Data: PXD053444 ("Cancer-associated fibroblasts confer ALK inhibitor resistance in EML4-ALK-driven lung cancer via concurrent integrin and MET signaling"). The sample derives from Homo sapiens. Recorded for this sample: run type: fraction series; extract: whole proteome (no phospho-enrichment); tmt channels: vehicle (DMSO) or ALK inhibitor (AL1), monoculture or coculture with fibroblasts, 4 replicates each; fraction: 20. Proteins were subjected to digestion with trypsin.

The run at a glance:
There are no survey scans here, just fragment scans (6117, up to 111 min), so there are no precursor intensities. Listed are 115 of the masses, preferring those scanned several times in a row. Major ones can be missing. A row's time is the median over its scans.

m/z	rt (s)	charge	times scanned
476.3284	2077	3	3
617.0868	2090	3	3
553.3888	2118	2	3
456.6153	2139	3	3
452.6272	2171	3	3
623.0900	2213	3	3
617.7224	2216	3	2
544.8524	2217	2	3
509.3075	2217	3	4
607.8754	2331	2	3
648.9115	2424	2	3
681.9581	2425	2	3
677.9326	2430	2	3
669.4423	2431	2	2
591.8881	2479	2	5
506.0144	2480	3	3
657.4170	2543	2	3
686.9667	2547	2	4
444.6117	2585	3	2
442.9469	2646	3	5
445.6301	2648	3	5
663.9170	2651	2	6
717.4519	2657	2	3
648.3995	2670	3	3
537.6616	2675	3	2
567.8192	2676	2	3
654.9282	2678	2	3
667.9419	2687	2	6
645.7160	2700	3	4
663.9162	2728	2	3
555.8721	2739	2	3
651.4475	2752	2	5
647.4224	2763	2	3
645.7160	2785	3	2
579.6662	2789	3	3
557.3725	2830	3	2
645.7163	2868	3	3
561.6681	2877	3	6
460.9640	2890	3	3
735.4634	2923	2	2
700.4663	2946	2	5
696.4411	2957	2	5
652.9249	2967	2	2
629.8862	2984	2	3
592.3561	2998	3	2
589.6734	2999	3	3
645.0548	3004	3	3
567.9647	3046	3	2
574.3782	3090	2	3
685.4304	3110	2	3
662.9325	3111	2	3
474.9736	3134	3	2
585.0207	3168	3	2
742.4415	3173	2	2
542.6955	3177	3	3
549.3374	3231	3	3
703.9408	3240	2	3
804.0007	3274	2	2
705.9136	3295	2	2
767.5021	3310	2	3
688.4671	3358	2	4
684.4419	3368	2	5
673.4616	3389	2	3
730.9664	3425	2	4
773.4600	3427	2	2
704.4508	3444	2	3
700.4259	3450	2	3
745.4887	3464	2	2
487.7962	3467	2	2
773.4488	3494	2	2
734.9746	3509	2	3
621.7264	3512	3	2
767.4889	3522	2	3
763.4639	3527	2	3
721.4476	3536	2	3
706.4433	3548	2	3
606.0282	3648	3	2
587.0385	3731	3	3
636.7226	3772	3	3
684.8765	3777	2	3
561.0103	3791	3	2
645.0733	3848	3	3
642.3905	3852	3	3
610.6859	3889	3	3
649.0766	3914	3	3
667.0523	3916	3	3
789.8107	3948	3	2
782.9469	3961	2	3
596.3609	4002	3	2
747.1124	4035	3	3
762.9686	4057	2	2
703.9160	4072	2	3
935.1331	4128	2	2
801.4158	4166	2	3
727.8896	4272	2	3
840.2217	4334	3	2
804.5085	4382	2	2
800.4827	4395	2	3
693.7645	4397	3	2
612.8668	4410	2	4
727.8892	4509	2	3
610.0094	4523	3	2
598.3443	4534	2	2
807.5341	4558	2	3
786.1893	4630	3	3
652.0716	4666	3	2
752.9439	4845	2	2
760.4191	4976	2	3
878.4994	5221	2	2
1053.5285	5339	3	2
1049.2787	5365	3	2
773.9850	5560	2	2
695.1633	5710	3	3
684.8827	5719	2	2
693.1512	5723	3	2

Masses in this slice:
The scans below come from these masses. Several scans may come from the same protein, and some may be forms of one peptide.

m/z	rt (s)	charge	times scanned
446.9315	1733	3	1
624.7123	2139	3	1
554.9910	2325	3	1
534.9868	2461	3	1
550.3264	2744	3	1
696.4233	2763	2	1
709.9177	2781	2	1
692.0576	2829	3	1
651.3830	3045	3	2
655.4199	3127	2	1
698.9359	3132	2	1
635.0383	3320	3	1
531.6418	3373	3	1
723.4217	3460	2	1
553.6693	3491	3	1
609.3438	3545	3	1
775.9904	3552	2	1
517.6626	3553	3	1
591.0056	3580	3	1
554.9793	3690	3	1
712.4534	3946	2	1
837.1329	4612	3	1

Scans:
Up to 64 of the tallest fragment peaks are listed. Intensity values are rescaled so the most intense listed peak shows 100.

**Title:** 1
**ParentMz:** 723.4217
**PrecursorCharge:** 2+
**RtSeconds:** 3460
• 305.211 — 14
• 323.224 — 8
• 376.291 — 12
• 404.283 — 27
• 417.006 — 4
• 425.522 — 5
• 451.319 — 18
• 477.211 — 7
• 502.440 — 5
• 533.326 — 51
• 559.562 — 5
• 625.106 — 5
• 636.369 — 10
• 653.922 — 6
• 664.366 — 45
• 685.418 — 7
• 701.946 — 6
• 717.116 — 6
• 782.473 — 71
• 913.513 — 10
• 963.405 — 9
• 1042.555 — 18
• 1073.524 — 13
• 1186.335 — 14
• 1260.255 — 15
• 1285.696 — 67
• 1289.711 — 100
Fragment matches: {"451.319": "y1 +K(+304.21)", "685.418": "y3 +SF", "782.473": "y4 +P", "913.513": "y5 +M", "1042.555": "y6 +E", "404.283": "b1 +(+304.21)-V", "533.326": "b2 +E", "664.366": "b3 +M", "376.291": "a1", "636.369": "a3"}
First choice: (+304.21)-VEMPSFK(+304.21) (0.98)

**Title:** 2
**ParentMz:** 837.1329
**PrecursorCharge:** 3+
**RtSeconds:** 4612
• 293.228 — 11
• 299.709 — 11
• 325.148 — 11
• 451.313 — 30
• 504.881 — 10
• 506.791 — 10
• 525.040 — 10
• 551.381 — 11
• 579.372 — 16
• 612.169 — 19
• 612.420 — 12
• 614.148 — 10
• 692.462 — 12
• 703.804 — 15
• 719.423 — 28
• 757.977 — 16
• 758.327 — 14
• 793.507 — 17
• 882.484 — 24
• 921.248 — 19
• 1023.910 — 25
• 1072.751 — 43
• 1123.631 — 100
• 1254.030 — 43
Fragment matches: {"451.313": "y1 +K(+304.21)", "579.372": "y2 +Q", "692.462": "y3 +L", "793.507": "y4 +T", "719.423": "b4", "882.484": "b5 +Y", "1123.631": "b8 +AAV"}
First choice: (+304.21)-LATEYAAVPFDSFTLQK(+304.21) (0.90)

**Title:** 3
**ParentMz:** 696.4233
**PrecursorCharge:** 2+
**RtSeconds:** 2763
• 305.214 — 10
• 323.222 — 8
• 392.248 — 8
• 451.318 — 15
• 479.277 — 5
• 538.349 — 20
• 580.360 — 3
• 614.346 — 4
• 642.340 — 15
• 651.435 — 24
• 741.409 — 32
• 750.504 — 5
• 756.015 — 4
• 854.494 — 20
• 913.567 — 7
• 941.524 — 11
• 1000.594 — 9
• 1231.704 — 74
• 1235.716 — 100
Fragment matches: {"451.318": "y1 +K(+304.21)", "538.349": "y2 +S", "651.435": "y3 +L", "750.504": "y4 +V", "913.567": "y5 +Y", "1000.594": "y6 +S", "392.248": "b1 +(+304.21)-S", "479.277": "b2 +S", "642.340": "b3 +Y", "741.409": "b4 +V", "854.494": "b5 +L", "941.524": "b6 +S", "614.346": "a3", "305.214": "cleaved tag"}
First choice: (+304.21)-SSYVLSK(+304.21) (0.99)

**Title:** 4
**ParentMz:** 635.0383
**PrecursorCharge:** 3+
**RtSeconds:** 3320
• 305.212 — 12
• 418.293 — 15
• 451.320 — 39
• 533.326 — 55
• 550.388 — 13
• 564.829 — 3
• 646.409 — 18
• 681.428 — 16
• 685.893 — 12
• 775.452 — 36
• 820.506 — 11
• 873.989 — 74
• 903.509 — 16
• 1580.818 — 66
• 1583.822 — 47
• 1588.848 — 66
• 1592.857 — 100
Fragment matches: {"451.320": "y1 +K(+304.21)", "550.388": "y2 +V", "681.428": "y3 +M", "564.829": "y6^2 +QYR", "685.893": "y8^2 +IE", "533.326": "b2 +(+304.21)-LD", "646.409": "b3 +I", "775.452": "b4 +E", "903.509": "b5 +Q", "820.506": "y4-NH3", "305.212": "cleaved tag"}
First choice: (+304.21)-LDIEQYRMVK(+304.21) (0.99)

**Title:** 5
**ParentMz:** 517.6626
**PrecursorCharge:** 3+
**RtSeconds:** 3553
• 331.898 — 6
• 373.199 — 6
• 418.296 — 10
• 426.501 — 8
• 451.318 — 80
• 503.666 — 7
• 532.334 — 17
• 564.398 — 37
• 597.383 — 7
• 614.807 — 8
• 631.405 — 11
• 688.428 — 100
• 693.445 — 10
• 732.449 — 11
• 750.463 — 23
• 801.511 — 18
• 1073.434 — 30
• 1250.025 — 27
Fragment matches: {"451.318": "y1 +K(+304.21)", "564.398": "y2 +I", "693.445": "y3 +E", "750.463": "y4 +G", "418.296": "b1 +(+304.21)-I", "532.334": "b2 +N", "631.405": "b3 +V", "688.428": "b4 +G", "801.511": "b5 +I", "732.449": "y4-H2O"}
First choice: (+304.21)-INVGIGEIK(+304.21) (0.99)

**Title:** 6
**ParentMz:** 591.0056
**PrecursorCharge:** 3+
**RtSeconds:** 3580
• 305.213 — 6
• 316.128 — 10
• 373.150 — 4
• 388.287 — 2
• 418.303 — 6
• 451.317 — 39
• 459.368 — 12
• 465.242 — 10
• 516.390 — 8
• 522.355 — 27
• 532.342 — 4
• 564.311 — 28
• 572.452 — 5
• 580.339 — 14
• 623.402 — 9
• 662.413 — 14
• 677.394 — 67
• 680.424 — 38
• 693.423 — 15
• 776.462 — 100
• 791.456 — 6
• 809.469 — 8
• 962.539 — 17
Fragment matches: {"451.317": "y1 +K(+304.21)", "522.355": "y2 +A", "623.402": "y3 +T", "680.424": "y4 +G", "809.469": "y5 +E", "465.242": "b1 +(+304.21)-C(+57.02)", "564.311": "b2 +V", "677.394": "b3 +L", "776.462": "b4 +V", "962.539": "b5 +W", "662.413": "y4-H2O", "791.456": "y5-H2O", "316.128": "WE internal", "373.150": "WEG internal", "305.213": "cleaved tag"}
First choice: (+304.21)-C(+57.02)VLVWEGTAK(+304.21) (0.99)

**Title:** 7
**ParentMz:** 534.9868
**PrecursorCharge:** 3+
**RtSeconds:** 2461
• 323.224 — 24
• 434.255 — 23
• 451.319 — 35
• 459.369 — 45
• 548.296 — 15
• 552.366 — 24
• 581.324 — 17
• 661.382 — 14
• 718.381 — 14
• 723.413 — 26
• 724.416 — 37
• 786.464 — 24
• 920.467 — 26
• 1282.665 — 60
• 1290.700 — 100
Fragment matches: {"451.319": "y1 +K(+304.21)", "552.366": "y2 +T", "786.464": "y4 +SF", "434.255": "b1 +(+304.21)-E", "548.296": "b2 +N", "661.382": "b3 +L"}
First choice: (+304.21)-ENLRSFTK(+304.21) (0.95)

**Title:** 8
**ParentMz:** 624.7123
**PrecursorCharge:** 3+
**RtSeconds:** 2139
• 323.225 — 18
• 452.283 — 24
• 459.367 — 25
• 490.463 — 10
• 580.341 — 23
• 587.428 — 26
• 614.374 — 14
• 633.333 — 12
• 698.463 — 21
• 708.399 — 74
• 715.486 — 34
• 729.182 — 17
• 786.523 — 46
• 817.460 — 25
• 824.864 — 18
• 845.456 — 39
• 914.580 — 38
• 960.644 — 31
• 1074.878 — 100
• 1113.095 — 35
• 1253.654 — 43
Fragment matches: none
First choice: no reliable match

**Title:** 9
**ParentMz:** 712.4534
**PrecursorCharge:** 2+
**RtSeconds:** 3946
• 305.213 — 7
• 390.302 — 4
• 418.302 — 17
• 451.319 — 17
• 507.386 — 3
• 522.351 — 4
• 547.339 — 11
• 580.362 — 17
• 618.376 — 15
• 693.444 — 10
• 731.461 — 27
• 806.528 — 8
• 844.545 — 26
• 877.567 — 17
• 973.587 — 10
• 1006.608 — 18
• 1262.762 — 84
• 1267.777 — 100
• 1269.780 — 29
Fragment matches: {"451.319": "y1 +K(+304.21)", "580.362": "y2 +E", "693.444": "y3 +L", "806.528": "y4 +L", "877.567": "y5 +A", "1006.608": "y6 +E", "418.302": "b1 +(+304.21)-L", "547.339": "b2 +E", "618.376": "b3 +A", "731.461": "b4 +L", "844.545": "b5 +L", "973.587": "b6 +E", "390.302": "a1", "305.213": "cleaved tag"}
First choice: (+304.21)-LEALLEK(+304.21) (0.99)

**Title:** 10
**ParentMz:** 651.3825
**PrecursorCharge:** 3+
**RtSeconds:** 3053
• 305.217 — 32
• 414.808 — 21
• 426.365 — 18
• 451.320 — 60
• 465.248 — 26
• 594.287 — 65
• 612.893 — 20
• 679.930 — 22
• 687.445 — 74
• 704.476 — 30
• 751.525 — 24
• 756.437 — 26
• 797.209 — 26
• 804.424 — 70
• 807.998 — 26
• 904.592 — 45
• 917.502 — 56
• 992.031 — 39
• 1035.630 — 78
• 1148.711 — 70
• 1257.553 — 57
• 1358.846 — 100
Fragment matches: {"451.320": "y1 +K(+304.21)", "704.476": "y3 +PR", "904.592": "y5 +TV", "1035.630": "y6 +M", "1148.711": "y7 +I", "1358.846": "y9 +PI", "679.930": "y9^2", "465.248": "b1 +(+304.21)-C(+57.02)", "594.287": "b2 +E", "804.424": "b4 +PI", "917.502": "b5 +I", "687.445": "y3-NH3"}
First choice: (+304.21)-C(+57.02)EPIIMTVPRK(+304.21) (0.99)

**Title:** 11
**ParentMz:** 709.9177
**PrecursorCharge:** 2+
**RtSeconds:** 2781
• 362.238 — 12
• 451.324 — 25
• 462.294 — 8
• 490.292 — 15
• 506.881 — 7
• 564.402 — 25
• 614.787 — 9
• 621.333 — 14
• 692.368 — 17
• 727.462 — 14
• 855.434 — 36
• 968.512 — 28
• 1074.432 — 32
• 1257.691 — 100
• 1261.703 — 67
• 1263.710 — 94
Fragment matches: {"451.324": "y1 +K(+304.21)", "564.402": "y2 +I", "727.462": "y3 +Y", "362.238": "b1 +(+304.21)-G", "490.292": "b2 +Q", "621.333": "b3 +M", "692.368": "b4 +A", "855.434": "b5 +Y", "968.512": "b6 +I", "462.294": "a2"}
First choice: (+304.21)-GQMAYIK(+304.21) (0.99)

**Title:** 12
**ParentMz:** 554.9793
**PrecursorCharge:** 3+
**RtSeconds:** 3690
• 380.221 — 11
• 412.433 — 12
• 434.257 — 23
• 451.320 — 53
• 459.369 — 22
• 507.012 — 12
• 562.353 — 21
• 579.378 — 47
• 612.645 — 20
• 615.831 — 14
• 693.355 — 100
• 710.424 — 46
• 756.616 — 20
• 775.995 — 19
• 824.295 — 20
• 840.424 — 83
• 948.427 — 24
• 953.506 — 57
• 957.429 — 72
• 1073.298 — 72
Fragment matches: {"451.320": "y1 +K(+304.21)", "579.378": "y2 +Q", "710.424": "y3 +M", "434.257": "b1 +(+304.21)-E", "693.355": "b3 +MQ", "840.424": "b4 +F", "953.506": "b5 +L", "562.353": "y2-NH3"}
First choice: (+304.21)-EMQFLMQK(+304.21) (0.99)

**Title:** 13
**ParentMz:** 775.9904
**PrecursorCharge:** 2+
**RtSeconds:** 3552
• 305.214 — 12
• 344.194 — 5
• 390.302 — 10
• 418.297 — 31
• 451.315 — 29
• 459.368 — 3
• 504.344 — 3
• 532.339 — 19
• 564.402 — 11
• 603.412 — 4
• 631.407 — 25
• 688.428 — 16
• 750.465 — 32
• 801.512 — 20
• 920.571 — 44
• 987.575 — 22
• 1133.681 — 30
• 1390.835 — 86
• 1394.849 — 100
Same neutral mass as scan 5, at another charge and at about the same time. Recurring here: that scan's b1, b2, b3, b4, b5, y1, y2 and y4.
Fragment matches: {"451.315": "y1 +K(+304.21)", "564.402": "y2 +I", "750.465": "y4 +GE", "920.571": "y6 +GI", "1133.681": "y8 +NV", "418.297": "b1 +(+304.21)-I", "532.339": "b2 +N", "631.407": "b3 +V", "688.428": "b4 +G", "801.512": "b5 +I", "987.575": "b7 +GE", "390.302": "a1", "504.344": "a2", "603.412": "a3", "305.214": "cleaved tag"}
First choice: (+304.21)-INVGIGEIK(+304.21) (0.99)

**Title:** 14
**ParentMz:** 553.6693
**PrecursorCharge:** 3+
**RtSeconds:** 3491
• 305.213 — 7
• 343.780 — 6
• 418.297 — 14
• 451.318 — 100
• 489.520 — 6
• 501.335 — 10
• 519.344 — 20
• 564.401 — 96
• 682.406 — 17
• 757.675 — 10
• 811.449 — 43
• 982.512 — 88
Fragment matches: {"451.318": "y1 +K(+304.21)", "564.401": "y2 +L", "418.297": "b1 +(+304.21)-L", "519.344": "b2 +T", "682.406": "b3 +Y", "811.449": "b4 +E", "982.512": "b6 +NG", "501.335": "b2-H2O", "305.213": "cleaved tag"}
First choice: (+304.21)-LTYENGLLK(+304.21) (0.99)

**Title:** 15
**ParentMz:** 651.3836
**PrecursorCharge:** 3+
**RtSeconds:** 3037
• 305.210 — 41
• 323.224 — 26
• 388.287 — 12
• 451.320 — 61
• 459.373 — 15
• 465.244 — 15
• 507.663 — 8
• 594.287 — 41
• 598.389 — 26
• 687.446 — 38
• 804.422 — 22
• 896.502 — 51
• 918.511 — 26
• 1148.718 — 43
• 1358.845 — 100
The same precursor as scan 10 and at about the same time. Recurring here: that scan's b1, b2, b4, y1, y7 and y9.
Fragment matches: {"451.320": "y1 +K(+304.21)", "1148.718": "y7", "1358.845": "y9 +PI", "465.244": "b1 +(+304.21)-C(+57.02)", "594.287": "b2 +E", "804.422": "b4 +PI", "687.446": "y3-NH3"}
First choice: (+304.21)-C(+57.02)EPIIMTVPRK(+304.21) (0.90)

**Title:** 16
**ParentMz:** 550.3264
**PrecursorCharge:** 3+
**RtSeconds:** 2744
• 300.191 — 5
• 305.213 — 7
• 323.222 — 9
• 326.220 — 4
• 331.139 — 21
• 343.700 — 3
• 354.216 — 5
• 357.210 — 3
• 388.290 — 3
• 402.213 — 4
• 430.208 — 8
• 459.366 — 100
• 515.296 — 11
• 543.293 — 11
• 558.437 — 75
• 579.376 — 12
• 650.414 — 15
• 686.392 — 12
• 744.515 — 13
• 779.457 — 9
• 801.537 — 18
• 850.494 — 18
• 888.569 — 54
Fragment matches: {"579.376": "y2 +QK(+304.21)", "650.414": "y3 +A", "779.457": "y4 +E", "850.494": "y5 +A", "686.392": "b3 +(+304.21)-FPH", "343.700": "b3^2", "305.213": "cleaved tag"}
First choice: (+304.21)-FPHLAEAQK(+304.21) (0.90)

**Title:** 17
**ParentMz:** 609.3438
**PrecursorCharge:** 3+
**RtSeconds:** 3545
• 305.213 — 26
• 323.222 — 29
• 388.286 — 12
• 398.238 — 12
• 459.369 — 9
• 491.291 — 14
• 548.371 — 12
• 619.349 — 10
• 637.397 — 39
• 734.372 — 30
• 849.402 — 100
Fragment matches: {"637.397": "y2 +WK(+304.21)", "491.291": "b1 +(+304.21)-W", "619.349": "b2 +Q", "734.372": "b3 +D", "849.402": "b4 +D", "305.213": "cleaved tag"}
First choice: (+304.21)-WQDDLARWK(+304.21) (0.99)

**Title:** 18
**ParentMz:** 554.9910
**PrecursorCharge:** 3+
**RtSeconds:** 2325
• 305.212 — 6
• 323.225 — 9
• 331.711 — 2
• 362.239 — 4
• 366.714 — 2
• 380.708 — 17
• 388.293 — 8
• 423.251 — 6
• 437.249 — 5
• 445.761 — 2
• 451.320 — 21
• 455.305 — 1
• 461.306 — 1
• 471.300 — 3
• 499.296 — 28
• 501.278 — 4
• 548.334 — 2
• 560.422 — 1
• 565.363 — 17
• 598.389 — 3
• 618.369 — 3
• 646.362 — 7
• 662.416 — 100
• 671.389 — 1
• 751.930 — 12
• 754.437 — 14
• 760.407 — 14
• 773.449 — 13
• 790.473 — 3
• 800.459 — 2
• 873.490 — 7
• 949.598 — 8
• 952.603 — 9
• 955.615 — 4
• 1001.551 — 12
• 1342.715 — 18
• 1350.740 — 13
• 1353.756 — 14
Fragment matches: {"451.320": "y1 +K(+304.21)", "565.363": "y2 +N", "662.416": "y3 +P", "331.711": "y3^2", "790.473": "y4 +Q", "362.239": "b1 +(+304.21)-G", "499.296": "b2 +H", "646.362": "b3 +F", "760.407": "b4 +N", "380.708": "b4^2", "873.490": "b5 +I", "437.249": "b5^2", "1001.551": "b6 +Q", "501.278": "b6^2", "548.334": "y2-NH3", "773.449": "y4-NH3", "471.300": "a2", "618.369": "a3", "305.212": "cleaved tag"}
First choice: (+304.21)-GHFNIQPNK(+304.21) (0.99)

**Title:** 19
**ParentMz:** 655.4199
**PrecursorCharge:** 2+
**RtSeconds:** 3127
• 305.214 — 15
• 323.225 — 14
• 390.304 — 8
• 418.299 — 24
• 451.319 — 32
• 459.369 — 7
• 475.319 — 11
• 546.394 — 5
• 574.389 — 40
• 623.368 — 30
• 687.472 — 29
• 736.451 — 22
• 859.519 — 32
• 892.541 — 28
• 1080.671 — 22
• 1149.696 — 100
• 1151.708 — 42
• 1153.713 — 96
Fragment matches: {"451.319": "y1 +K(+304.21)", "623.368": "y3 +GD", "736.451": "y4 +I", "892.541": "y6 +GV", "418.299": "b1 +(+304.21)-L", "475.319": "b2 +G", "574.389": "b3 +V", "687.472": "b4 +I", "859.519": "b6 +GD", "390.304": "a1", "546.394": "a3", "305.214": "cleaved tag"}
First choice: (+304.21)-LGVIGDK(+304.21) (0.95)

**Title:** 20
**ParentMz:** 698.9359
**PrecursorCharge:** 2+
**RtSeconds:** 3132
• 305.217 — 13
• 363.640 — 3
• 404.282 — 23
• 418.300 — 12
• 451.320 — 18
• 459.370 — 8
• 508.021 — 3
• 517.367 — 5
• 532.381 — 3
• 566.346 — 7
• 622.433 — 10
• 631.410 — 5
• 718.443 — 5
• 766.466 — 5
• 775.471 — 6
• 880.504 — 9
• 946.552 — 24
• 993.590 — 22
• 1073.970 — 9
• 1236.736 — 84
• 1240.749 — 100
Fragment matches: {"451.320": "y1 +K(+304.21)", "566.346": "y2 +D", "766.466": "y4 +SL", "880.504": "y5 +N", "993.590": "y6 +L", "404.282": "b1 +(+304.21)-V", "517.367": "b2 +L", "631.410": "b3 +N", "718.443": "b4 +S", "946.552": "b6 +LD"}
First choice: (+304.21)-VLNSLDK(+304.21) (0.99)

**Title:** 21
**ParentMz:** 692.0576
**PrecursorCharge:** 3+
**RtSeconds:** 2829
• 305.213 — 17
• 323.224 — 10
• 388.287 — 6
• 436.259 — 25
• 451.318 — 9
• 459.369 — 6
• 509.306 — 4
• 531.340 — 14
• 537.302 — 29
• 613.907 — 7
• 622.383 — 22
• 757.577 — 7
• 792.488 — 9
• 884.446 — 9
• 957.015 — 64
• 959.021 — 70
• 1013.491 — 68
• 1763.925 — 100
Fragment matches: {"451.318": "y1 +K(+304.21)", "622.383": "y3 +GN", "792.488": "y5 +AV", "531.340": "y7^2 +IR", "436.259": "b1 +(+304.21)-M", "537.302": "b2 +T", "884.446": "b5 +PSY", "1013.491": "b6 +E", "509.306": "a2", "305.213": "cleaved tag"}
First choice: (+304.21)-MTPSYEIRAVGNK(+304.21) (0.99)

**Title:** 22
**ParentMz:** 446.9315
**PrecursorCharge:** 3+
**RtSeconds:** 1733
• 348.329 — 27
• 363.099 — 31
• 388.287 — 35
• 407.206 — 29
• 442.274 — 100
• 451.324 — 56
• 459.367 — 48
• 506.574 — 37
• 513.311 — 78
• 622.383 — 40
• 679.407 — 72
Fragment matches: {"451.324": "y1 +K(+304.21)", "622.383": "y3 +GN", "679.407": "y4 +G", "442.274": "b1 +(+304.21)-H", "513.311": "b2 +A"}
First choice: (+304.21)-HAFGGNK(+304.21) (0.99)

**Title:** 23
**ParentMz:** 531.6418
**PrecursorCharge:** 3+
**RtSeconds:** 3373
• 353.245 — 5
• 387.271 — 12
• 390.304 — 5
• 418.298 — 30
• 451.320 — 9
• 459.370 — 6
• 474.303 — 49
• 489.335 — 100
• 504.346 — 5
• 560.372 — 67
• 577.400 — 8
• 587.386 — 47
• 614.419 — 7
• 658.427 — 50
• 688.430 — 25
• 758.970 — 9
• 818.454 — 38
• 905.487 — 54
Fragment matches: {"387.271": "y3 +LVR", "474.303": "y4 +S", "587.386": "y5 +L", "658.427": "y6 +A", "818.454": "y7 +C(+57.02)", "905.487": "y8 +S", "418.298": "b1 +(+304.21)-L", "489.335": "b2 +A", "560.372": "b3 +A", "688.430": "b4 +Q", "390.304": "a1"}
First choice: (+304.21)-LAAQSC(+57.02)ALSLVR (0.99)

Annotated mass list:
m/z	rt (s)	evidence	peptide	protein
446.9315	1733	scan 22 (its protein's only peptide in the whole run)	(+304.21)-HAFGGNK(+304.21)	DHX8 (rests on one peptide)
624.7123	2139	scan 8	unassigned	-
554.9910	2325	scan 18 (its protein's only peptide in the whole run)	(+304.21)-GHFNIQPNK(+304.21)	CYB5R1 (rests on one peptide)
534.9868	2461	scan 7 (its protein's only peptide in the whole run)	(+304.21)-ENLRSFTK(+304.21)	MRPL39 (rests on one peptide)
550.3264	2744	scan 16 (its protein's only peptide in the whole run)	(+304.21)-FPHLAEAQK(+304.21)	MRPL47 (rests on one peptide)
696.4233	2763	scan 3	(+304.21)-SSYVLSK(+304.21)	GPD2
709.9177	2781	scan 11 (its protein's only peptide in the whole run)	(+304.21)-GQMAYIK(+304.21)	NECAP2 (rests on one peptide)
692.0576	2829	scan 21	(+304.21)-MTPSYEIRAVGNK(+304.21)	DHX9
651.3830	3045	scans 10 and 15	(+304.21)-C(+57.02)EPIIMTVPRK(+304.21)	CORO1C (or a close relative)
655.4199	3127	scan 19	(+304.21)-LGVIGDK(+304.21)	IGF2R
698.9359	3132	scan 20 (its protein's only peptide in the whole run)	(+304.21)-VLNSLDK(+304.21)	EFL1 (rests on one peptide)
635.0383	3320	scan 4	(+304.21)-LDIEQYRMVK(+304.21)	GPD2
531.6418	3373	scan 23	(+304.21)-LAAQSC(+57.02)ALSLVR	DHX9
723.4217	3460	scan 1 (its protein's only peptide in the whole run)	(+304.21)-VEMPSFK(+304.21)	AHNAK2 (rests on one peptide)
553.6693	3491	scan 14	(+304.21)-LTYENGLLK(+304.21)	IGF2R
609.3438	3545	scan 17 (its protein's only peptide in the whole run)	(+304.21)-WQDDLARWK(+304.21)	LIMCH1 (rests on one peptide)
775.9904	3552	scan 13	(+304.21)-INVGIGEIK(+304.21)	WLS
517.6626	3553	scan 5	(+304.21)-INVGIGEIK(+304.21)	WLS
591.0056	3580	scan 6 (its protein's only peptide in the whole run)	(+304.21)-C(+57.02)VLVWEGTAK(+304.21)	PRPF3 (rests on one peptide)
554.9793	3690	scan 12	(+304.21)-EMQFLMQK(+304.21)	MAP1A
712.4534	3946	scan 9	(+304.21)-LEALLEK(+304.21)	MAP1A (or a close relative)
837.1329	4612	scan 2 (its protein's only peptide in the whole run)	(+304.21)-LATEYAAVPFDSFTLQK(+304.21)	CSGALNACT1 (rests on one peptide)

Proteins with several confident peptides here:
- Scans 3 and 4: 2 peptides of Glycerol-3-phosphate dehydrogenase, mitochondrial (GPD2, P43304). These scans cover residues 129-138 and 191-197 of its 727 residues.
- Scans 9 and 12: 2 peptides of Microtubule-associated protein 1A (MAP1A, P78559). These scans cover residues 211-218 and 1611-1617 of its 2803 residues. 1 of the peptides could also come from a close relative.
- Scans 14 and 19: 2 peptides of Cation-independent mannose-6-phosphate receptor (IGF2R, P11717). These scans cover residues 1302-1310 and 2065-2071 of its 2491 residues.
- Scans 21 and 23: 2 peptides of ATP-dependent RNA helicase A (DHX9, Q08211). These scans cover residues 17-29 and 237-248 of its 1270 residues.